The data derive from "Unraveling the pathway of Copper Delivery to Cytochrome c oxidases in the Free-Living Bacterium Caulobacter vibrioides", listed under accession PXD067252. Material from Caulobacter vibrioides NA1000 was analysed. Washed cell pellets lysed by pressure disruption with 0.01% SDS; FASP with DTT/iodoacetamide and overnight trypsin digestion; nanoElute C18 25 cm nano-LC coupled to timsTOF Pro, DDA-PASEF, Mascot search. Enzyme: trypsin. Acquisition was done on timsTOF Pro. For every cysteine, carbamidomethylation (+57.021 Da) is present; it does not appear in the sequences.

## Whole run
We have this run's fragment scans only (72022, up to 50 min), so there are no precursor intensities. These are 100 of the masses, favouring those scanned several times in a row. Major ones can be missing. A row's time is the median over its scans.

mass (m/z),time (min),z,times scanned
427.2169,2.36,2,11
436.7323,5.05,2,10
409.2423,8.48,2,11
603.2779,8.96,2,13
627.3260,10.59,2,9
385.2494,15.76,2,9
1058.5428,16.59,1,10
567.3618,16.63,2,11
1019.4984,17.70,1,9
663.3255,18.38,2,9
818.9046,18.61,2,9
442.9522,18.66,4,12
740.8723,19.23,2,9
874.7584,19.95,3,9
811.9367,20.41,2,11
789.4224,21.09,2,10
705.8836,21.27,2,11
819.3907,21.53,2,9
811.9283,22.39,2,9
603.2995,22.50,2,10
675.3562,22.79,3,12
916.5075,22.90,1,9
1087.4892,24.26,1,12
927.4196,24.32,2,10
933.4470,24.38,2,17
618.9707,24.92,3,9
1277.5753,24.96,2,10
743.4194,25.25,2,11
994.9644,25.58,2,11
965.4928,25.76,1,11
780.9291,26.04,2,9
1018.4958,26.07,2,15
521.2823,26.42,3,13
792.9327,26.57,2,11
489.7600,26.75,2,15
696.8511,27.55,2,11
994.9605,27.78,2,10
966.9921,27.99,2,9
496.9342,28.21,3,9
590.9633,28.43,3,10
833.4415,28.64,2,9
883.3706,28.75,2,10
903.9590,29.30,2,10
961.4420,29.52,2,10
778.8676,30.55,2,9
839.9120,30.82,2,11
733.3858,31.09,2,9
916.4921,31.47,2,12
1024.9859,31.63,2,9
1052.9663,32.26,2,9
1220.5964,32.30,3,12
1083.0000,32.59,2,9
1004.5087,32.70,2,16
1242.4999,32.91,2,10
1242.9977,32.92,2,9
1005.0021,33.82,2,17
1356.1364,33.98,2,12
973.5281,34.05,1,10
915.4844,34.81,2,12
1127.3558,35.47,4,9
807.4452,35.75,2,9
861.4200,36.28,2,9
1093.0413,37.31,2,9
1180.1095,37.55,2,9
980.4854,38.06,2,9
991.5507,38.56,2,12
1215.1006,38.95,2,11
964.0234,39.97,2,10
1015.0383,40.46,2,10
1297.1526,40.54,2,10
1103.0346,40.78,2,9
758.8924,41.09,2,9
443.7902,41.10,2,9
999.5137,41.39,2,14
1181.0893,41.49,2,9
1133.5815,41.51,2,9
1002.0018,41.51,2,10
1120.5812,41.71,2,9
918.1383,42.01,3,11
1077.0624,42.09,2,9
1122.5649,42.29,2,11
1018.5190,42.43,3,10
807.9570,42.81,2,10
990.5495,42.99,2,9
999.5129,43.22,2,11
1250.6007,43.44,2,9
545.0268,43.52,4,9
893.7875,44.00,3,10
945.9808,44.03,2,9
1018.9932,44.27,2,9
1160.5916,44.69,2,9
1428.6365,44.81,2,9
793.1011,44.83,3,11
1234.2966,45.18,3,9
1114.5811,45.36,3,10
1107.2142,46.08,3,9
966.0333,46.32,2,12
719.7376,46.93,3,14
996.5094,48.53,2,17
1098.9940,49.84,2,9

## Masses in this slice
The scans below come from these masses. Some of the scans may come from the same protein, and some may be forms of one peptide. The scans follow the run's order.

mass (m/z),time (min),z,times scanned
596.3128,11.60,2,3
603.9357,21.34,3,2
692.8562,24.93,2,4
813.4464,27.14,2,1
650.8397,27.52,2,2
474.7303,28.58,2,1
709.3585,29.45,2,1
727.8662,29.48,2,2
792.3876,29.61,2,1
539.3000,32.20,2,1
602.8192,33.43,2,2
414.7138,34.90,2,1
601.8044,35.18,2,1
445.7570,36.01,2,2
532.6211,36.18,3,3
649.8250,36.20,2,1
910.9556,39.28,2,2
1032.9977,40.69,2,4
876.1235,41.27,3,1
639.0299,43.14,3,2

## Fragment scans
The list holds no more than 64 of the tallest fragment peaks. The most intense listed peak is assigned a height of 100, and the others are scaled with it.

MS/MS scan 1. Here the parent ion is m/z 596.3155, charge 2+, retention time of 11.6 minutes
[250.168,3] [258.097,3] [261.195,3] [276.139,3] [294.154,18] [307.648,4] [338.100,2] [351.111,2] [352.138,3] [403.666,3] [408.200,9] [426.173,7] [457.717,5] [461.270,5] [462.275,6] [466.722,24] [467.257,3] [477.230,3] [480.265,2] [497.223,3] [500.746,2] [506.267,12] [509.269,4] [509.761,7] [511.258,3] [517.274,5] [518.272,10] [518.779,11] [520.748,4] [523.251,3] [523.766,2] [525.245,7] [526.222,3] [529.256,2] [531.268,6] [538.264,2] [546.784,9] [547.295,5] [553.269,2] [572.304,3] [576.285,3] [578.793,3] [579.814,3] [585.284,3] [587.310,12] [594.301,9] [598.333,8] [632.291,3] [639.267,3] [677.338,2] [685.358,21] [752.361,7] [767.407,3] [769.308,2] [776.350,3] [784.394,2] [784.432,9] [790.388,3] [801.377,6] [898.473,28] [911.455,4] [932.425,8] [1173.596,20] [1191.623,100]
Ranked matches: no peptide assigned

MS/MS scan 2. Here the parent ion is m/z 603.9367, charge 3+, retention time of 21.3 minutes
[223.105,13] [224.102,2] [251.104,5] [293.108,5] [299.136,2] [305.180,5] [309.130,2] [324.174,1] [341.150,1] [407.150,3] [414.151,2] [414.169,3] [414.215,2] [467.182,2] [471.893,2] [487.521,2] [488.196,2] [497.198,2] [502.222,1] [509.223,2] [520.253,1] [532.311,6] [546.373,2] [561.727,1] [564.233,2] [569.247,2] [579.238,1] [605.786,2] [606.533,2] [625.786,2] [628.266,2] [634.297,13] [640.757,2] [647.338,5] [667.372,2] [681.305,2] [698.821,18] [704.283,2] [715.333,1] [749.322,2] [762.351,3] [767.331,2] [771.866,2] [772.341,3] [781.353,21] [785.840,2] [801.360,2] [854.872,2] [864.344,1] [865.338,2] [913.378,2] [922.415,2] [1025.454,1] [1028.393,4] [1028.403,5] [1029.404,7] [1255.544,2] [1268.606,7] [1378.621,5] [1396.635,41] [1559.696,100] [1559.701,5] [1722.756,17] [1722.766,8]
Ranked matches:
* SYYEGRDEYDQVSAK [secure, 99%]
Annotation:
[223.105,13][a2] [224.102,2][?] [251.104,5][b2] [293.108,5][?] [299.136,2][?] [305.180,5][y3] [309.130,2][?] [324.174,1][y6^2] [341.150,1][?] [407.150,3][?] [414.151,2][?] [414.169,3][b3] [414.215,2][?] [467.182,2][?] [471.893,2][?] [487.521,2][?] [488.196,2][?] [497.198,2][?] [502.222,1][?] [509.223,2][?] [520.253,1][?] [532.311,6][y5] [546.373,2][?] [561.727,1][?] [564.233,2][?] [569.247,2][?] [579.238,1][?] [605.786,2][y10^2] [606.533,2][?] [625.786,2][y11-17^2] [628.266,2][?] [634.297,13][y11^2] [640.757,2][?] [647.338,5][y6] [667.372,2][?] [681.305,2][?] [698.821,18][y12^2] [704.283,2][?] [715.333,1][?] [749.322,2][?] [762.351,3][?] [767.331,2][?] [771.866,2][?] [772.341,3][?] [781.353,21][?] [785.840,2][?] [801.360,2][?] [854.872,2][?] [864.344,1][?] [865.338,2][?] [913.378,2][?] [922.415,2][y8-17] [1025.454,1][?] [1028.393,4][?] [1028.403,5][?] [1029.404,7][?] [1255.544,2][?] [1268.606,7][?] [1378.621,5][y12-18] [1396.635,41][y12] [1559.696,100][y13] [1559.701,5][?] [1722.756,17][y14] [1722.766,8][?]

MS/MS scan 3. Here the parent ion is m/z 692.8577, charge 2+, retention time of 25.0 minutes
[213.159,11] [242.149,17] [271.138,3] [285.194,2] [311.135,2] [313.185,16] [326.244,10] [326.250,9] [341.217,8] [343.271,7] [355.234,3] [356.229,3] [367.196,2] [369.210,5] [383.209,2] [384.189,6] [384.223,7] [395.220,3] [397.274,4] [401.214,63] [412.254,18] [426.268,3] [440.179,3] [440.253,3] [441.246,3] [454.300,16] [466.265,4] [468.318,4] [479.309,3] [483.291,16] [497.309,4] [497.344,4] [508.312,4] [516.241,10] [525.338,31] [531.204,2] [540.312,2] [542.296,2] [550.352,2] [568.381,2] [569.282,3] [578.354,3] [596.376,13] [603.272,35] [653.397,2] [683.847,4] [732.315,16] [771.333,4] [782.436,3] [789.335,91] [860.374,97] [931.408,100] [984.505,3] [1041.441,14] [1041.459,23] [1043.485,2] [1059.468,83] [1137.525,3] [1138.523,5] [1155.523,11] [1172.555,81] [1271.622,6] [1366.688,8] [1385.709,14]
Ranked matches:
* IVIQAAGESDPER [secure, 99%]
Annotation:
[213.159,11][b2] [242.149,17][int. IQ] [271.138,3][int. QAA] [285.194,2][?] [311.135,2][?] [313.185,16][int. IQA] [326.244,10][b3] [326.250,9][?] [341.217,8][int. VIQ] [343.271,7][?] [355.234,3][?] [356.229,3][?] [367.196,2][?] [369.210,5][?] [383.209,2][?] [384.189,6][y3-17] [384.223,7][int. IQAA] [395.220,3][?] [397.274,4][?] [401.214,63][y3] [412.254,18][int. VIQA] [426.268,3][?] [440.179,3][?] [440.253,3][?] [441.246,3][?] [454.300,16][b4] [466.265,4][?] [468.318,4][?] [479.309,3][?] [483.291,16][?] [497.309,4][?] [497.344,4][a5] [508.312,4][b5-17] [516.241,10][y4] [525.338,31][b5] [531.204,2][?] [540.312,2][?] [542.296,2][?] [550.352,2][?] [568.381,2][a6] [569.282,3][?] [578.354,3][?] [596.376,13][b6] [603.272,35][y5] [653.397,2][b7] [683.847,4][prec-18^2] [732.315,16][y6] [771.333,4][y7-18] [782.436,3][b8] [789.335,91][y7] [860.374,97][y8] [931.408,100][y9] [984.505,3][b10] [1041.441,14][?] [1041.459,23][y10-18] [1043.485,2][?] [1059.468,83][y10] [1137.525,3][?] [1138.523,5][?] [1155.523,11][y11-17] [1172.555,81][y11] [1271.622,6][y12] [1366.688,8][?] [1385.709,14][?]

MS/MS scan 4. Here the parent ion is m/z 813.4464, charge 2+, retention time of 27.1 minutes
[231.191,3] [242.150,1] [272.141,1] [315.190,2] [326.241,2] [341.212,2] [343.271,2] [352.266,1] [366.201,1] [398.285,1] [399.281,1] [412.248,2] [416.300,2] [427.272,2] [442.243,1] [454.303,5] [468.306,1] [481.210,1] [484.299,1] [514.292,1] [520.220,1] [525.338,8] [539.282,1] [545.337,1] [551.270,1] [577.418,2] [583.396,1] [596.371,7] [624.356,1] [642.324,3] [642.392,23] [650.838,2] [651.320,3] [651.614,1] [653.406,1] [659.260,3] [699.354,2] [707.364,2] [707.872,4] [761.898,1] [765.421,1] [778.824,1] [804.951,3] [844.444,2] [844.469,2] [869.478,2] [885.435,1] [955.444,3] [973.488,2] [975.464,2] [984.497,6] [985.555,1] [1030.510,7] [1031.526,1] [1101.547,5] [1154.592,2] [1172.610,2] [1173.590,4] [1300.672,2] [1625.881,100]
Compared with scan 3, the neutral mass is about 241.18 Da heavier. Recurring here: that scan's b3, b4, b5, b6, b7 and b10. Shifted by that mass: scan 3's y3 to 642.392 (y5 here), y5 to 844.444 (y7 here), y6 to 973.488 (y8 here), y7 to 1030.510 (y9 here), y8 to 1101.547 (y10 here).
Ranked matches:
* IVIQAAGESDPERLK [secure, 99%]
Annotation:
[231.191,3][?] [242.150,1][?] [272.141,1][?] [315.190,2][?] [326.241,2][b3] [341.212,2][?] [343.271,2][?] [352.266,1][?] [366.201,1][?] [398.285,1][y3-18] [399.281,1][?] [412.248,2][?] [416.300,2][y3] [427.272,2][?] [442.243,1][?] [454.303,5][b4] [468.306,1][?] [481.210,1][?] [484.299,1][?] [514.292,1][?] [520.220,1][?] [525.338,8][b5] [539.282,1][?] [545.337,1][y4] [551.270,1][y10^2] [577.418,2][?] [583.396,1][?] [596.371,7][b6] [624.356,1][?] [642.324,3][y12-17^2] [642.392,23][y5] [650.838,2][y12^2] [651.320,3][?] [651.614,1][?] [653.406,1][b7] [659.260,3][?] [699.354,2][?] [707.364,2][y13^2] [707.872,4][?] [761.898,1][?] [765.421,1][b8-17] [778.824,1][?] [804.951,3][?] [844.444,2][y7] [844.469,2][?] [869.478,2][b9] [885.435,1][?] [955.444,3][?] [973.488,2][y8] [975.464,2][?] [984.497,6][b10] [985.555,1][?] [1030.510,7][y9] [1031.526,1][?] [1101.547,5][y10] [1154.592,2][y11-18] [1172.610,2][y11] [1173.590,4][?] [1300.672,2][y12] [1625.881,100][prec]

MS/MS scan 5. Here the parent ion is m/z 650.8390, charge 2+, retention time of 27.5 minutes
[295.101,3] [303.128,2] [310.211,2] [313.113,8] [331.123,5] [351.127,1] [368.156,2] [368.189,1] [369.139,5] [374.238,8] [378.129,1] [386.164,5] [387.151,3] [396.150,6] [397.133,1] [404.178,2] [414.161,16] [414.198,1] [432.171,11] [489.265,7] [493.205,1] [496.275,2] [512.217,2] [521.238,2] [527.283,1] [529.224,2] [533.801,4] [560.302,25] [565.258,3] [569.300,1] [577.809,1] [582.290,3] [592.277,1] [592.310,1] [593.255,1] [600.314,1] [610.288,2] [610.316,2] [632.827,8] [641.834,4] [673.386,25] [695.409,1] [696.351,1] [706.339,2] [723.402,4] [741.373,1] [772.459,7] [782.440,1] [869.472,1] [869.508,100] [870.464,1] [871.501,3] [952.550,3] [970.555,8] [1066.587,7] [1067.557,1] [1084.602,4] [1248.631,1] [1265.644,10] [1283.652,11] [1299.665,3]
Ranked matches:
* ESNTPVIADGGIK [secure, 99%]
Annotation:
[295.101,3][?] [303.128,2][a3] [310.211,2][int. PVI] [313.113,8][b3-18] [331.123,5][b3] [351.127,1][?] [368.156,2][?] [368.189,1][?] [369.139,5][?] [374.238,8][y4] [378.129,1][?] [386.164,5][?] [387.151,3][?] [396.150,6][?] [397.133,1][?] [404.178,2][a4] [414.161,16][b4-18] [414.198,1][?] [432.171,11][b4] [489.265,7][y5] [493.205,1][?] [496.275,2][int. PVIAD] [512.217,2][?] [521.238,2][?] [527.283,1][?] [529.224,2][b5] [533.801,4][y11-18^2] [560.302,25][y6] [565.258,3][?] [569.300,1][?] [577.809,1][y12-17^2] [582.290,3][?] [592.277,1][?] [592.310,1][?] [593.255,1][?] [600.314,1][?] [610.288,2][b6-18] [610.316,2][?] [632.827,8][?] [641.834,4][prec-18^2] [673.386,25][y7] [695.409,1][?] [696.351,1][?] [706.339,2][?] [723.402,4][?] [741.373,1][b7] [772.459,7][y8] [782.440,1][?] [869.472,1][?] [869.508,100][y9] [870.464,1][?] [871.501,3][?] [952.550,3][y10-18] [970.555,8][y10] [1066.587,7][y11-18] [1067.557,1][?] [1084.602,4][y11] [1248.631,1][?] [1265.644,10][?] [1283.652,11][?] [1299.665,3][?]

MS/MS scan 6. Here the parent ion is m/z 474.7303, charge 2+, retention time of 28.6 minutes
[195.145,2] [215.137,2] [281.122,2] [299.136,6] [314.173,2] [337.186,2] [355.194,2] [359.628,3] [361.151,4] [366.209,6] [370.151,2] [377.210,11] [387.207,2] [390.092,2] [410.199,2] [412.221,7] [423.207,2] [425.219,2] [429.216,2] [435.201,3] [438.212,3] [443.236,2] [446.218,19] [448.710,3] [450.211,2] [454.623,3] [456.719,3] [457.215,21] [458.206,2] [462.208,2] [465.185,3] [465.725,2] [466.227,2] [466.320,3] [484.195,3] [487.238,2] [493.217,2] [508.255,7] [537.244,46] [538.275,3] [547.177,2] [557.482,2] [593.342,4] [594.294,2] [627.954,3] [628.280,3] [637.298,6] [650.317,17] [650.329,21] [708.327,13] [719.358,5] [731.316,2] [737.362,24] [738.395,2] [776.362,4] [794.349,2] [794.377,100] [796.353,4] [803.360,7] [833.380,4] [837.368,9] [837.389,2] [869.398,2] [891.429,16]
Ranked matches:
* GPGSICTTR [secure, 99%]
Annotation:
[195.145,2][?] [215.137,2][?] [281.122,2][b4-18] [299.136,6][b4] [314.173,2][?] [337.186,2][?] [355.194,2][?] [359.628,3][?] [361.151,4][int. SIC] [366.209,6][?] [370.151,2][?] [377.210,11][y3] [387.207,2][?] [390.092,2][?] [410.199,2][?] [412.221,7][b5] [423.207,2][?] [425.219,2][?] [429.216,2][?] [435.201,3][?] [438.212,3][?] [443.236,2][?] [446.218,19][y8^2] [448.710,3][?] [450.211,2][?] [454.623,3][?] [456.719,3][?] [457.215,21][?] [458.206,2][?] [462.208,2][?] [465.185,3][?] [465.725,2][prec-18^2] [466.227,2][prec-17^2] [466.320,3][?] [484.195,3][?] [487.238,2][?] [493.217,2][?] [508.255,7][?] [537.244,46][y4] [538.275,3][?] [547.177,2][?] [557.482,2][?] [593.342,4][?] [594.294,2][?] [627.954,3][?] [628.280,3][?] [637.298,6][?] [650.317,17][?] [650.329,21][y5] [708.327,13][?] [719.358,5][y6-18] [731.316,2][?] [737.362,24][y6] [738.395,2][?] [776.362,4][y7-18] [794.349,2][?] [794.377,100][y7] [796.353,4][?] [803.360,7][?] [833.380,4][?] [837.368,9][?] [837.389,2][?] [869.398,2][?] [891.429,16][y8]

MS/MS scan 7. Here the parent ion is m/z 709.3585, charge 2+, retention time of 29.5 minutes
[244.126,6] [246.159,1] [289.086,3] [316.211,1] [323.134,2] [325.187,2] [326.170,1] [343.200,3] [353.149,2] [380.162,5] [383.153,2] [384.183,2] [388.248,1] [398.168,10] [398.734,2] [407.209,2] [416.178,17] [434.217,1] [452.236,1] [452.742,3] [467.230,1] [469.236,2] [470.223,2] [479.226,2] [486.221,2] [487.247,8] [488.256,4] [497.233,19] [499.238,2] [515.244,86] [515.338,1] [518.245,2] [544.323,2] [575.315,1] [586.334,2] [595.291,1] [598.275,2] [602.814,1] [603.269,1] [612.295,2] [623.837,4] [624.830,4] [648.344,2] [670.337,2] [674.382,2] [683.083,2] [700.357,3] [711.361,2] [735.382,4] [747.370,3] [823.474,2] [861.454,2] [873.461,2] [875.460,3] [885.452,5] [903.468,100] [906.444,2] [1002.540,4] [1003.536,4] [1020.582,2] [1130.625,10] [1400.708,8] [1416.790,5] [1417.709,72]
Ranked matches:
* GDDKVPASQLMTR [secure, 99%]
Annotation:
[244.126,6][?] [246.159,1][?] [289.086,3][?] [316.211,1][?] [323.134,2][?] [325.187,2][?] [326.170,1][?] [343.200,3][?] [353.149,2][?] [380.162,5][?] [383.153,2][?] [384.183,2][?] [388.248,1][?] [398.168,10][b4-18] [398.734,2][?] [407.209,2][y3] [416.178,17][b4] [434.217,1][?] [452.236,1][y8^2] [452.742,3][?] [467.230,1][?] [469.236,2][?] [470.223,2][?] [479.226,2][?] [486.221,2][?] [487.247,8][a5] [488.256,4][?] [497.233,19][b5-18] [499.238,2][?] [515.244,86][b5] [515.338,1][?] [518.245,2][?] [544.323,2][?] [575.315,1][?] [586.334,2][?] [595.291,1][?] [598.275,2][?] [602.814,1][?] [603.269,1][?] [612.295,2][b6] [623.837,4][?] [624.830,4][?] [648.344,2][y5] [670.337,2][?] [674.382,2][?] [683.083,2][?] [700.357,3][prec-18^2] [711.361,2][?] [735.382,4][y6] [747.370,3][?] [823.474,2][?] [861.454,2][?] [873.461,2][?] [875.460,3][?] [885.452,5][y8-18] [903.468,100][y8] [906.444,2][?] [1002.540,4][y9] [1003.536,4][y9 isotope] [1020.582,2][?] [1130.625,10][y10] [1400.708,8][?] [1416.790,5][?] [1417.709,72][prec]

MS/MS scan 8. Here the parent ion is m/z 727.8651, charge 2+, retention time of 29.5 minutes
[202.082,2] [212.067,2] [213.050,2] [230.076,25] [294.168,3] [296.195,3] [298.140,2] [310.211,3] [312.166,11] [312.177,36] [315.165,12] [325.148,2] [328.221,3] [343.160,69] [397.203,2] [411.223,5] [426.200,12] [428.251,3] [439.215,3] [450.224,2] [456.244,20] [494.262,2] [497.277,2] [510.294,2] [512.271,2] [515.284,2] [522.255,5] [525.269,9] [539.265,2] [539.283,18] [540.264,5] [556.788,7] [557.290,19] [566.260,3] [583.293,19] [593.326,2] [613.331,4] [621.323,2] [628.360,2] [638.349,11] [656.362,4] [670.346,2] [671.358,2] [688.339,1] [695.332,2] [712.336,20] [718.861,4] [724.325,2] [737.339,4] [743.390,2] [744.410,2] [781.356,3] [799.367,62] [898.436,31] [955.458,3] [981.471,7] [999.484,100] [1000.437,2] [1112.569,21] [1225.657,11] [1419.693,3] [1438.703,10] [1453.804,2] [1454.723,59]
Ranked matches:
* DNLITVSEGVDHR [secure, 99%]
Annotation:
[202.082,2][a2] [212.067,2][b2-18] [213.050,2][b2-17] [230.076,25][b2] [294.168,3][y2-18] [296.195,3][?] [298.140,2][?] [310.211,3][int. LIT-18] [312.166,11][?] [312.177,36][y2] [315.165,12][a3] [325.148,2][b3-18] [328.221,3][int. LIT] [343.160,69][b3] [397.203,2][?] [411.223,5][?] [426.200,12][?] [428.251,3][a4] [439.215,3][b4-17] [450.224,2][?] [456.244,20][b4] [494.262,2][?] [497.277,2][?] [510.294,2][?] [512.271,2][?] [515.284,2][?] [522.255,5][?] [525.269,9][?] [539.265,2][?] [539.283,18][b5-18] [540.264,5][b5-17] [556.788,7][y10^2] [557.290,19][b5] [566.260,3][?] [583.293,19][y5] [593.326,2][?] [613.331,4][y11^2] [621.323,2][?] [628.360,2][?] [638.349,11][b6-18] [656.362,4][b6] [670.346,2][y12^2] [671.358,2][?] [688.339,1][?] [695.332,2][?] [712.336,20][y6] [718.861,4][prec-18^2] [724.325,2][?] [737.339,4][?] [743.390,2][b7] [744.410,2][?] [781.356,3][y7-18] [799.367,62][y7] [898.436,31][y8] [955.458,3][?] [981.471,7][y9-18] [999.484,100][y9] [1000.437,2][?] [1112.569,21][y10] [1225.657,11][y11] [1419.693,3][?] [1438.703,10][?] [1453.804,2][?] [1454.723,59][prec]

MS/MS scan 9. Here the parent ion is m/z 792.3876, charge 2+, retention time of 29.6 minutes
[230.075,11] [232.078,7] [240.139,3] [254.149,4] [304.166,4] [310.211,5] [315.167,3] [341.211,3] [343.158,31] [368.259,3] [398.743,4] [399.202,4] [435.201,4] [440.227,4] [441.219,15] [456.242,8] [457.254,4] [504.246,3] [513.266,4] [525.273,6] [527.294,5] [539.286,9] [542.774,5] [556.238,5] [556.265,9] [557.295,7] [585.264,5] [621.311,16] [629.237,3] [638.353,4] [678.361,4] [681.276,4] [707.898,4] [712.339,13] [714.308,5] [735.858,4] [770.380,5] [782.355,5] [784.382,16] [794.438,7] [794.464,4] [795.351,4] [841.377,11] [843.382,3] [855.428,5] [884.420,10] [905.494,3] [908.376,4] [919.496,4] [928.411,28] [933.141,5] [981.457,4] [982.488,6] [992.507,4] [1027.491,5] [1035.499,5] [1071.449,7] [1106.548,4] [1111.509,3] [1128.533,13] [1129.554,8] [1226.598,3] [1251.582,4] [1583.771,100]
Relative to scan 8, the neutral mass is about 129.05 Da heavier. Shared peaks include that scan's b2, b3, b4 and b5. Moved by the same mass: scan 8's y2 to 441.219 (y3 here), y5 to 712.339 (y6 here), y6 to 841.377 (y7 here), y7 to 928.411 (y8 here), y8 to 1027.491 (y9 here).
Ranked matches:
* DNLITVSEGVDHRE [secure, 99%]
Annotation:
[230.075,11][b2] [232.078,7][?] [240.139,3][?] [254.149,4][?] [304.166,4][y2] [310.211,5][?] [315.167,3][a3] [341.211,3][?] [343.158,31][b3] [368.259,3][?] [398.743,4][?] [399.202,4][?] [435.201,4][?] [440.227,4][?] [441.219,15][y3] [456.242,8][b4] [457.254,4][?] [504.246,3][?] [513.266,4][?] [525.273,6][?] [527.294,5][?] [539.286,9][b5-18] [542.774,5][?] [556.238,5][y4] [556.265,9][y10-17^2] [557.295,7][b5] [585.264,5][?] [621.311,16][y11^2] [629.237,3][?] [638.353,4][b6-18] [678.361,4][?] [681.276,4][?] [707.898,4][?] [712.339,13][y6] [714.308,5][?] [735.858,4][?] [770.380,5][?] [782.355,5][?] [784.382,16][?] [794.438,7][?] [794.464,4][?] [795.351,4][?] [841.377,11][y7] [843.382,3][?] [855.428,5][?] [884.420,10][?] [905.494,3][?] [908.376,4][?] [919.496,4][?] [928.411,28][y8] [933.141,5][?] [981.457,4][?] [982.488,6][?] [992.507,4][?] [1027.491,5][y9] [1035.499,5][?] [1071.449,7][?] [1106.548,4][?] [1111.509,3][y10-17] [1128.533,13][y10] [1129.554,8][?] [1226.598,3][?] [1251.582,4][?] [1583.771,100][prec]

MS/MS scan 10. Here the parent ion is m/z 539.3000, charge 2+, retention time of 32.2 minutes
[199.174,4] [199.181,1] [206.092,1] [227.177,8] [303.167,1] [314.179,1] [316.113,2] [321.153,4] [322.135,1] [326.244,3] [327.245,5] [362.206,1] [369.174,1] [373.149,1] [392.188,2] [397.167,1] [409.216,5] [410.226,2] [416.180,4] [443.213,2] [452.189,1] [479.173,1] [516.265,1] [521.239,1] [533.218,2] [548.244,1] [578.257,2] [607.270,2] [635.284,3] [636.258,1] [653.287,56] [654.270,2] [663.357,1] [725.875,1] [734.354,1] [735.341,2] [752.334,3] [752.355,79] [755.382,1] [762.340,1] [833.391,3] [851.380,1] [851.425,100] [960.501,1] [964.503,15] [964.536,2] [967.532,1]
Ranked matches:
* LIVVDEAYR [secure, 99%]
Annotation:
[199.174,4][?] [199.181,1][a2] [206.092,1][?] [227.177,8][b2] [303.167,1][?] [314.179,1][?] [316.113,2][int. DEA] [321.153,4][y2-17] [322.135,1][?] [326.244,3][b3] [327.245,5][?] [362.206,1][?] [369.174,1][?] [373.149,1][?] [392.188,2][y3-17] [397.167,1][?] [409.216,5][y3] [410.226,2][?] [416.180,4][?] [443.213,2][int. VVDE] [452.189,1][?] [479.173,1][int. DEAY] [516.265,1][?] [521.239,1][y4-17] [533.218,2][?] [548.244,1][?] [578.257,2][?] [607.270,2][?] [635.284,3][y5-18] [636.258,1][y5-17] [653.287,56][y5] [654.270,2][?] [663.357,1][?] [725.875,1][?] [734.354,1][y6-18] [735.341,2][y6-17] [752.334,3][?] [752.355,79][y6] [755.382,1][?] [762.340,1][?] [833.391,3][?] [851.380,1][?] [851.425,100][y7] [960.501,1][?] [964.503,15][y8] [964.536,2][?] [967.532,1][?]

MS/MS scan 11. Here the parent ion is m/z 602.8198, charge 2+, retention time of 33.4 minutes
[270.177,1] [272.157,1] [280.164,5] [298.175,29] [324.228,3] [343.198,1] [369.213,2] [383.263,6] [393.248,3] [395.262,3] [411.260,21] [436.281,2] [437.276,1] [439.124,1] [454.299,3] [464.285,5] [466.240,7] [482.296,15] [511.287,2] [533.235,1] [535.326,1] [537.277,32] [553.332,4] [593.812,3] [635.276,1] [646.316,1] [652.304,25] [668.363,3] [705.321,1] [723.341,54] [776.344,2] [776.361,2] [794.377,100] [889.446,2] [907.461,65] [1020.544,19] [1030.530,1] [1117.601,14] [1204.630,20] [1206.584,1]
Ranked matches:
* SPILAADAGFSR [secure, 99%]
Annotation:
[270.177,1][a3] [272.157,1][?] [280.164,5][b3-18] [298.175,29][b3] [324.228,3][int. PIL] [343.198,1][?] [369.213,2][?] [383.263,6][a4] [393.248,3][b4-18] [395.262,3][int. PILA] [411.260,21][b4] [436.281,2][?] [437.276,1][?] [439.124,1][?] [454.299,3][a5] [464.285,5][b5-18] [466.240,7][y4] [482.296,15][b5] [511.287,2][?] [533.235,1][?] [535.326,1][b6-18] [537.277,32][y5] [553.332,4][b6] [593.812,3][prec-18^2] [635.276,1][y6-17] [646.316,1][?] [652.304,25][y6] [668.363,3][b7] [705.321,1][?] [723.341,54][y7] [776.344,2][?] [776.361,2][y8-18] [794.377,100][y8] [889.446,2][y9-18] [907.461,65][y9] [1020.544,19][y10] [1030.530,1][?] [1117.601,14][y11] [1204.630,20][prec] [1206.584,1][?]

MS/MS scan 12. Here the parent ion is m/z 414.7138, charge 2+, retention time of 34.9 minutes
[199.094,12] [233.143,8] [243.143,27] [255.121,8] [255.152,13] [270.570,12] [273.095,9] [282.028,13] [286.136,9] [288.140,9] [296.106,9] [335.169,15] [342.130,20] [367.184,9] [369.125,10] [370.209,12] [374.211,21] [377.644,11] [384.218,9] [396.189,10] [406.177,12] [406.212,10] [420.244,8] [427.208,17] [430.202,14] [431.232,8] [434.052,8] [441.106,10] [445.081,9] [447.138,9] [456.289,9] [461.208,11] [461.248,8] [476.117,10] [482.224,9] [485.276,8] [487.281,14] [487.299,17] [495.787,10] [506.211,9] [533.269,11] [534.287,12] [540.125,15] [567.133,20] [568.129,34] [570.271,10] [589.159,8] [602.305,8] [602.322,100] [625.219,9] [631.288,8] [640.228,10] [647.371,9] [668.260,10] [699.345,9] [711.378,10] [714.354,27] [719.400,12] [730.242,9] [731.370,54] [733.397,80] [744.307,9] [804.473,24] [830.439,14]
Ranked matches:
* PEDIAAGR [secure, 98%]
Annotation:
[199.094,12][?] [233.143,8][?] [243.143,27][?] [255.121,8][?] [255.152,13][?] [270.570,12][?] [273.095,9][?] [282.028,13][?] [286.136,9][?] [288.140,9][?] [296.106,9][?] [335.169,15][?] [342.130,20][b3] [367.184,9][?] [369.125,10][?] [370.209,12][?] [374.211,21][y4] [377.644,11][?] [384.218,9][?] [396.189,10][?] [406.177,12][?] [406.212,10][?] [420.244,8][?] [427.208,17][?] [430.202,14][?] [431.232,8][?] [434.052,8][?] [441.106,10][?] [445.081,9][?] [447.138,9][?] [456.289,9][?] [461.208,11][?] [461.248,8][?] [476.117,10][?] [482.224,9][?] [485.276,8][?] [487.281,14][?] [487.299,17][y5] [495.787,10][?] [506.211,9][?] [533.269,11][?] [534.287,12][?] [540.125,15][?] [567.133,20][?] [568.129,34][?] [570.271,10][?] [589.159,8][?] [602.305,8][?] [602.322,100][y6] [625.219,9][?] [631.288,8][?] [640.228,10][?] [647.371,9][?] [668.260,10][?] [699.345,9][?] [711.378,10][?] [714.354,27][y7-17] [719.400,12][?] [730.242,9][?] [731.370,54][y7] [733.397,80][?] [744.307,9][?] [804.473,24][?] [830.439,14][?]

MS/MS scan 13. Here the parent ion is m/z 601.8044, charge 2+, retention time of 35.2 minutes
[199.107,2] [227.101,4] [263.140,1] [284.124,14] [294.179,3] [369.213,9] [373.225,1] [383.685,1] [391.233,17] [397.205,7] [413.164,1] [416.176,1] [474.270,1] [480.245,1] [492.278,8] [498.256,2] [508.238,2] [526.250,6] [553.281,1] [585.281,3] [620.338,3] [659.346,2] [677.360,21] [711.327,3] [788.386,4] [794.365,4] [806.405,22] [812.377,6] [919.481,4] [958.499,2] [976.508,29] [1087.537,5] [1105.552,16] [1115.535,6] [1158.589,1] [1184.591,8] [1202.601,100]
Ranked matches:
* PEGIEGQTPFK [secure, 99%]
Annotation:
[199.107,2][a2] [227.101,4][b2] [263.140,1][?] [284.124,14][b3] [294.179,3][y2] [369.213,9][a4] [373.225,1][y3-18] [383.685,1][?] [391.233,17][y3] [397.205,7][b4] [413.164,1][?] [416.176,1][int. EGQT] [474.270,1][y4-18] [480.245,1][y9-17^2] [492.278,8][y4] [498.256,2][a5] [508.238,2][b5-18] [526.250,6][b5] [553.281,1][y10^2] [585.281,3][?] [620.338,3][y5] [659.346,2][y6-18] [677.360,21][y6] [711.327,3][b7] [788.386,4][y7-18] [794.365,4][b8-18] [806.405,22][y7] [812.377,6][b8] [919.481,4][y8] [958.499,2][y9-18] [976.508,29][y9] [1087.537,5][y10-18] [1105.552,16][y10] [1115.535,6][?] [1158.589,1][?] [1184.591,8][?] [1202.601,100][prec]

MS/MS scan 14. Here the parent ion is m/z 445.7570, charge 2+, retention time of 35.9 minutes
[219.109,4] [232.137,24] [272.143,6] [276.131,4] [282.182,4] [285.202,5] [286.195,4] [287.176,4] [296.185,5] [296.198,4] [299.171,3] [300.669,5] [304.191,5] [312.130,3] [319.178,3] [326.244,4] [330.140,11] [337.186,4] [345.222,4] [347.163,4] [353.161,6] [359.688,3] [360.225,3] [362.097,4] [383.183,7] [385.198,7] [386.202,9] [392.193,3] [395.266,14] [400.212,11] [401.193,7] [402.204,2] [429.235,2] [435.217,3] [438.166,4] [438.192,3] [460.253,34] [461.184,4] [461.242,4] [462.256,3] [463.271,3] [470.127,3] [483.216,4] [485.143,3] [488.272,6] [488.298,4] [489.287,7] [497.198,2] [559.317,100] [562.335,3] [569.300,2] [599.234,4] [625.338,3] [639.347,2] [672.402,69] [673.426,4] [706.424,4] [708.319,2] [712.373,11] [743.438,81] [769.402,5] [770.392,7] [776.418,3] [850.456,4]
Ranked matches:
* FAIVLDGR [secure, 99%]
Annotation:
[219.109,4][b2] [232.137,24][y2] [272.143,6][?] [276.131,4][?] [282.182,4][?] [285.202,5][?] [286.195,4][?] [287.176,4][?] [296.185,5][?] [296.198,4][?] [299.171,3][?] [300.669,5][?] [304.191,5][?] [312.130,3][?] [319.178,3][?] [326.244,4][int. IVL] [330.140,11][y3-17] [337.186,4][?] [345.222,4][?] [347.163,4][y3] [353.161,6][?] [359.688,3][?] [360.225,3][?] [362.097,4][?] [383.183,7][?] [385.198,7][?] [386.202,9][?] [392.193,3][?] [395.266,14][?] [400.212,11][?] [401.193,7][?] [402.204,2][?] [429.235,2][?] [435.217,3][?] [438.166,4][?] [438.192,3][?] [460.253,34][y4] [461.184,4][?] [461.242,4][?] [462.256,3][?] [463.271,3][?] [470.127,3][?] [483.216,4][?] [485.143,3][?] [488.272,6][?] [488.298,4][?] [489.287,7][?] [497.198,2][?] [559.317,100][y5] [562.335,3][?] [569.300,2][?] [599.234,4][?] [625.338,3][?] [639.347,2][?] [672.402,69][y6] [673.426,4][?] [706.424,4][?] [708.319,2][?] [712.373,11][?] [743.438,81][y7] [769.402,5][?] [770.392,7][?] [776.418,3][?] [850.456,4][?]

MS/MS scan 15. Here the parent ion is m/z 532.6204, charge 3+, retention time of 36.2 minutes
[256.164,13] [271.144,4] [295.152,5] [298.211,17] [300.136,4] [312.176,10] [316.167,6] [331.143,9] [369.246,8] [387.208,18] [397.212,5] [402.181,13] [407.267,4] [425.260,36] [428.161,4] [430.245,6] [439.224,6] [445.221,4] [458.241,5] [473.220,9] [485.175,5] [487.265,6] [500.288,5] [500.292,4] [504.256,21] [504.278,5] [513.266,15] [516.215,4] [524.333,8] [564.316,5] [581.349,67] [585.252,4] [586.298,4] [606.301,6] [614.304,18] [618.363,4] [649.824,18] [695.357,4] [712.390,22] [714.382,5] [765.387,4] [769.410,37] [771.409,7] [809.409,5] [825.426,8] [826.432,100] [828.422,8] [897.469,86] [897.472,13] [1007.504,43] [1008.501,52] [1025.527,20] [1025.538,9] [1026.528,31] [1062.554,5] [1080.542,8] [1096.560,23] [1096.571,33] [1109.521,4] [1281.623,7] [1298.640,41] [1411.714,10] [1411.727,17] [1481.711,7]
Ranked matches:
* LAIAMAQAGGMGVLHR [secure, 99%]
Annotation:
[256.164,13][int. AIA] [271.144,4][?] [295.152,5][y2-17] [298.211,17][b3] [300.136,4][?] [312.176,10][y2] [316.167,6][int. IAM] [331.143,9][int. MAQ] [369.246,8][b4] [387.208,18][int. AIAM] [397.212,5][?] [402.181,13][int. AMAQ] [407.267,4][?] [425.260,36][y3] [428.161,4][?] [430.245,6][?] [439.224,6][?] [445.221,4][?] [458.241,5][?] [473.220,9][?] [485.175,5][?] [487.265,6][?] [500.288,5][?] [500.292,4][b5] [504.256,21][?] [504.278,5][?] [513.266,15][y10^2] [516.215,4][?] [524.333,8][y4] [564.316,5][?] [581.349,67][y5] [585.252,4][?] [586.298,4][?] [606.301,6][?] [614.304,18][y12^2] [618.363,4][?] [649.824,18][y13^2] [695.357,4][y6-17] [712.390,22][y6] [714.382,5][?] [765.387,4][?] [769.410,37][y7] [771.409,7][?] [809.409,5][y8-17] [825.426,8][?] [826.432,100][y8] [828.422,8][?] [897.469,86][?] [897.472,13][y9] [1007.504,43][?] [1008.501,52][y10-17] [1025.527,20][y10] [1025.538,9][?] [1026.528,31][?] [1062.554,5][?] [1080.542,8][?] [1096.560,23][?] [1096.571,33][y11] [1109.521,4][?] [1281.623,7][y13-17] [1298.640,41][y13] [1411.714,10][?] [1411.727,17][y14] [1481.711,7][?]

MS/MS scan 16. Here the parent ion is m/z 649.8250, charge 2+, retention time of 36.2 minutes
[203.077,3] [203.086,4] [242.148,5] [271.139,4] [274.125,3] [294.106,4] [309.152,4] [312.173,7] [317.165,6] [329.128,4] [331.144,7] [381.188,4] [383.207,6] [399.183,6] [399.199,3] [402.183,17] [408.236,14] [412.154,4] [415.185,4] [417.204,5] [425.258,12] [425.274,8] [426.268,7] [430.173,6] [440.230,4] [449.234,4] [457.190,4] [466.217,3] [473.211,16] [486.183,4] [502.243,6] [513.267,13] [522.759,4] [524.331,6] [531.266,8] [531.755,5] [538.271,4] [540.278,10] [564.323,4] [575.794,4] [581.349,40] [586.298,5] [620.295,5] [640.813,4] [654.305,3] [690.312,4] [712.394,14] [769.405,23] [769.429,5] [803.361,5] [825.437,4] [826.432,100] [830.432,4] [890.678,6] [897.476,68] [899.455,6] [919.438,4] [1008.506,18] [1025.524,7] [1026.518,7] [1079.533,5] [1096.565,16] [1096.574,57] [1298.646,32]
Against scan 15, this peptide measures about 297.20 Da lighter. Recurring here: scan 15's y5, y6, y7, y8, y9, y10, y10^2 and y11. Moved by the same mass: that scan's b5 to 203.086 (b2 here).
Ranked matches:
* AMAQAGGMGVLHR [secure, 99%]
Annotation:
[203.077,3][?] [203.086,4][b2] [242.148,5][?] [271.139,4][int. AQA] [274.125,3][b3] [294.106,4][?] [309.152,4][?] [312.173,7][y2] [317.165,6][?] [329.128,4][?] [331.144,7][int. MAQ] [381.188,4][?] [383.207,6][?] [399.183,6][?] [399.199,3][?] [402.183,17][b4] [408.236,14][y3-17] [412.154,4][?] [415.185,4][?] [417.204,5][?] [425.258,12][y3] [425.274,8][?] [426.268,7][?] [430.173,6][?] [440.230,4][?] [449.234,4][y9^2] [457.190,4][?] [466.217,3][?] [473.211,16][b5] [486.183,4][?] [502.243,6][?] [513.267,13][y10^2] [522.759,4][?] [524.331,6][y4] [531.266,8][?] [531.755,5][?] [538.271,4][?] [540.278,10][y11-17^2] [564.323,4][y5-17] [575.794,4][?] [581.349,40][y5] [586.298,5][?] [620.295,5][?] [640.813,4][prec-18^2] [654.305,3][?] [690.312,4][?] [712.394,14][y6] [769.405,23][y7] [769.429,5][?] [803.361,5][?] [825.437,4][?] [826.432,100][y8] [830.432,4][?] [890.678,6][?] [897.476,68][y9] [899.455,6][?] [919.438,4][?] [1008.506,18][y10-17] [1025.524,7][y10] [1026.518,7][?] [1079.533,5][y11-17] [1096.565,16][y11] [1096.574,57][?] [1298.646,32][prec]

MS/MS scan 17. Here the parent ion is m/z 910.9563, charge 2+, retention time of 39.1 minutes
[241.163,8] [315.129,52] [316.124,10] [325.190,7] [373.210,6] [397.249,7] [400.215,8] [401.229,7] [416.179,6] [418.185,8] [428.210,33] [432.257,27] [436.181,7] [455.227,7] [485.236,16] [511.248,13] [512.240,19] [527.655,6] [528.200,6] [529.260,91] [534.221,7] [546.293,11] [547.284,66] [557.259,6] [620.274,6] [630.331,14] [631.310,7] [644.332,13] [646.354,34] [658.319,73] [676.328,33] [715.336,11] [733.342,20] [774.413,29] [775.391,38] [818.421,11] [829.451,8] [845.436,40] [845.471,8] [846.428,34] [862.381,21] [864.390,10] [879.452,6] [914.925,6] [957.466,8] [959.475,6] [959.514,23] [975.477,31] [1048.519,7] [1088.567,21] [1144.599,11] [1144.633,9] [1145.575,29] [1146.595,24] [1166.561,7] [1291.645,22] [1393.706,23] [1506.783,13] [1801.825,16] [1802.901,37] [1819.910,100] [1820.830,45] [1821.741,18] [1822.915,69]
Ranked matches:
* GEQITFGELAEVN[Deamidated]GTVR [secure, 99%]
Annotation:
[241.163,8][?] [315.129,52][b3] [316.124,10][?] [325.190,7][?] [373.210,6][?] [397.249,7][?] [400.215,8][a4] [401.229,7][?] [416.179,6][?] [418.185,8][?] [428.210,33][b4] [432.257,27][y4] [436.181,7][?] [455.227,7][?] [485.236,16][?] [511.248,13][b5-18] [512.240,19][b5-17] [527.655,6][?] [528.200,6][?] [529.260,91][b5] [534.221,7][?] [546.293,11][?] [547.284,66][y5] [557.259,6][?] [620.274,6][?] [630.331,14][?] [631.310,7][?] [644.332,13][?] [646.354,34][y6] [658.319,73][b6-18] [676.328,33][b6] [715.336,11][b7-18] [733.342,20][b7] [774.413,29][?] [775.391,38][y7] [818.421,11][?] [829.451,8][?] [845.436,40][?] [845.471,8][?] [846.428,34][y8] [862.381,21][b8] [864.390,10][?] [879.452,6][?] [914.925,6][?] [957.466,8][b9-18] [959.475,6][?] [959.514,23][y9] [975.477,31][b9] [1048.519,7][?] [1088.567,21][y10] [1144.599,11][?] [1144.633,9][?] [1145.575,29][y11] [1146.595,24][?] [1166.561,7][?] [1291.645,22][?] [1393.706,23][y13] [1506.783,13][y14] [1801.825,16][?] [1802.901,37][?] [1819.910,100][?] [1820.830,45][?] [1821.741,18][?] [1822.915,69][?]

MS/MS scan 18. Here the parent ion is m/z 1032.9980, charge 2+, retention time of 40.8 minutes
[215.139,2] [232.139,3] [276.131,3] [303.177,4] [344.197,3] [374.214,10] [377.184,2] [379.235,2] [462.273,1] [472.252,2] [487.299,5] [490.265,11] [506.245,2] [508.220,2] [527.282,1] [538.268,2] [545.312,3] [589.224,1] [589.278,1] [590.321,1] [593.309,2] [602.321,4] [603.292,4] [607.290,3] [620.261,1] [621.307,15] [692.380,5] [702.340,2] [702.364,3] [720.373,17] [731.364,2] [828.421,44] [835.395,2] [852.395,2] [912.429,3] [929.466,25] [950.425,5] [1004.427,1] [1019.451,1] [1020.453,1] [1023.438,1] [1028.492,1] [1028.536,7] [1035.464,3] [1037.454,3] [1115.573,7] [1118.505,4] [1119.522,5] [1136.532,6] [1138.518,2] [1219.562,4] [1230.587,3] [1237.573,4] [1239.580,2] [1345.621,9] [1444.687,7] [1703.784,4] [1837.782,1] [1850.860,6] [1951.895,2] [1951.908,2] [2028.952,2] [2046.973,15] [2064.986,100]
Compared with scan 12, this peptide measures about 1236.57 Da heavier. The peaks in common include that scan's y4, y5, y6 and y7.
Ranked matches:
* LTFQMVDDSVTPEDIAAGR [secure, 99%]
Annotation:
[215.139,2][b2] [232.139,3][y2] [276.131,3][int. FQ] [303.177,4][y3] [344.197,3][b3-18] [374.214,10][y4] [377.184,2][int. TFQ] [379.235,2][?] [462.273,1][a4] [472.252,2][b4-18] [487.299,5][y5] [490.265,11][b4] [506.245,2][int. FQMV] [508.220,2][int. TFQM] [527.282,1][?] [538.268,2][?] [545.312,3][?] [589.224,1][?] [589.278,1][?] [590.321,1][?] [593.309,2][a5] [602.321,4][y6] [603.292,4][b5-18] [607.290,3][y12-17^2] [620.261,1][?] [621.307,15][b5] [692.380,5][a6] [702.340,2][?] [702.364,3][b6-18] [720.373,17][b6] [731.364,2][y7] [828.421,44][y8] [835.395,2][b7] [852.395,2][y16^2] [912.429,3][y9-17] [929.466,25][y9] [950.425,5][b8] [1004.427,1][?] [1019.451,1][b9-18] [1020.453,1][b9-18 isotope] [1023.438,1][?] [1028.492,1][?] [1028.536,7][y10] [1035.464,3][?] [1037.454,3][b9] [1115.573,7][y11] [1118.505,4][b10-18] [1119.522,5][?] [1136.532,6][b10] [1138.518,2][?] [1219.562,4][b11-18] [1230.587,3][y12] [1237.573,4][b11] [1239.580,2][?] [1345.621,9][y13] [1444.687,7][y14] [1703.784,4][y16] [1837.782,1][?] [1850.860,6][y17] [1951.895,2][?] [1951.908,2][y18] [2028.952,2][?] [2046.973,15][?] [2064.986,100][prec]

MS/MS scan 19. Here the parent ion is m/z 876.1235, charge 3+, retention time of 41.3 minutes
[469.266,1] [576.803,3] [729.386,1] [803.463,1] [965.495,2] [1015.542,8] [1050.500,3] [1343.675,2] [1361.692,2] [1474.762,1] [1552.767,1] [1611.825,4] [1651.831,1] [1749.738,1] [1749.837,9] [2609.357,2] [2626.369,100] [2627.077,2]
Ranked matches:
* RYESGMVINPLTIHPDTTLAEIR [uncertain, 60%]
Annotation:
[469.266,1][?] [576.803,3][y10^2] [729.386,1][?] [803.463,1][y7] [965.495,2][?] [1015.542,8][y9] [1050.500,3][b9] [1343.675,2][b12-18] [1361.692,2][b12] [1474.762,1][b13] [1552.767,1][?] [1611.825,4][b14] [1651.831,1][?] [1749.738,1][?] [1749.837,9][?] [2609.357,2][?] [2626.369,100][prec] [2627.077,2][?]

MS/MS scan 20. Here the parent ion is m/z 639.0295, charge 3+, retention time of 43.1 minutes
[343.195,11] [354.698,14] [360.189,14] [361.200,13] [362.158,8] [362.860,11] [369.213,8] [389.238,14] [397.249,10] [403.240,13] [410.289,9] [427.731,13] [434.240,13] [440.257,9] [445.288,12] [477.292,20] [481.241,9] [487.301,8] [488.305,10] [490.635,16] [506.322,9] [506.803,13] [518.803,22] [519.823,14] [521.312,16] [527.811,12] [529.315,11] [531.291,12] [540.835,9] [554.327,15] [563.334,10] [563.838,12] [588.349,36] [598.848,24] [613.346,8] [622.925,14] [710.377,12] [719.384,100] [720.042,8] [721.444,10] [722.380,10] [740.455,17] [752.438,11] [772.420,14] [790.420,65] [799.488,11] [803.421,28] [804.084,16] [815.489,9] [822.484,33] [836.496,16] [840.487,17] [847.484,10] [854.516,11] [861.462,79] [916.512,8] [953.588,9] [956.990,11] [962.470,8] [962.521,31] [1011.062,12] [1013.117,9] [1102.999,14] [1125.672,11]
Ranked matches:
* SIARPITTLTAAMTQLAR [probable, 90%]
Annotation:
[343.195,11][int. TQL] [354.698,14][?] [360.189,14][?] [361.200,13][?] [362.158,8][?] [362.860,11][?] [369.213,8][?] [389.238,14][?] [397.249,10][?] [403.240,13][?] [410.289,9][?] [427.731,13][?] [434.240,13][?] [440.257,9][?] [445.288,12][?] [477.292,20][b9^2] [481.241,9][?] [487.301,8][y4] [488.305,10][?] [490.635,16][?] [506.322,9][?] [506.803,13][?] [518.803,22][b10-18^2] [519.823,14][?] [521.312,16][?] [527.811,12][b10^2] [529.315,11][?] [531.291,12][?] [540.835,9][?] [554.327,15][b11-18^2] [563.334,10][b11^2] [563.838,12][b11^2 isotope] [588.349,36][y5] [598.848,24][b12^2] [613.346,8][?] [622.925,14][?] [710.377,12][?] [719.384,100][y6] [720.042,8][?] [721.444,10][b7-18] [722.380,10][?] [740.455,17][?] [752.438,11][?] [772.420,14][y7-18] [790.420,65][y7] [799.488,11][?] [803.421,28][?] [804.084,16][?] [815.489,9][?] [822.484,33][b8-18] [836.496,16][?] [840.487,17][b8] [847.484,10][?] [854.516,11][?] [861.462,79][y8] [916.512,8][?] [953.588,9][b9] [956.990,11][?] [962.470,8][?] [962.521,31][y9] [1011.062,12][?] [1013.117,9][?] [1102.999,14][?] [1125.672,11][b11]

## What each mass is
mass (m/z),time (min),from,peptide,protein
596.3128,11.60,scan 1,no label,-
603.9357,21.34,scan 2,SYYEGRDEYDQVSAK,Methyl-accepting chemotaxis protein (A0A0H3CEE6)
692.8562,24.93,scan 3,IVIQAAGESDPER,secD
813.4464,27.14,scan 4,IVIQAAGESDPERLK,secD
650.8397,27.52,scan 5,ESNTPVIADGGIK,guaB
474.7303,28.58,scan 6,GPGSICTTR,guaB
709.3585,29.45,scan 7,GDDKVPASQLMTR,guaB
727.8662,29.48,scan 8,DNLITVSEGVDHR,guaB
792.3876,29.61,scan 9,DNLITVSEGVDHRE,guaB
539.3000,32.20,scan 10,LIVVDEAYR,guaB
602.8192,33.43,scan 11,SPILAADAGFSR,secD
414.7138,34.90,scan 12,PEDIAAGR,secD
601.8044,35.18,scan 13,PEGIEGQTPFK,guaB
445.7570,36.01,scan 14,FAIVLDGR,secD
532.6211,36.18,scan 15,LAIAMAQAGGMGVLHR,guaB
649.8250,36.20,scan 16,AMAQAGGMGVLHR,guaB
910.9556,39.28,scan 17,GEQITFGELAEVN[Deamidated]GTVR,secD
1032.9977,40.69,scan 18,LTFQMVDDSVTPEDIAAGR,secD
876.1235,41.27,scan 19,RYESGMVINPLTIHPDTTLAEIR (uncertain),"guaB, if the peptide is right"
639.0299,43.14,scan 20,SIARPITTLTAAMTQLAR,Methyl-accepting chemotaxis protein (A0A0H3CEE6)

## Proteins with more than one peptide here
- Scans 2 and 20: 2 peptides of Methyl-accepting chemotaxis protein (CCNA_03247, A0A0H3CEE6). These scans cover residues 86-100 and 214-231 of its 613 residues.
- Scans 3, 4, 11, 12, 14, 17 and 18: 7 peptides of Protein translocase subunit SecD (secD, A0A0H3C9Q4). These scans cover residues 84-100, 189-203, 212-230, 300-307 and 454-465 of its 532 residues.
- Scans 5, 6, 7, 8, 9, 10, 13, 15 and 16: 9 peptides of Inosine-5'-monophosphate dehydrogenase (guaB, A0A0H3C768). These scans cover residues 55-70, 142-168, 181-189, 298-306, 328-340 and 413-423 of its 487 residues. Scan 19 may belong here too.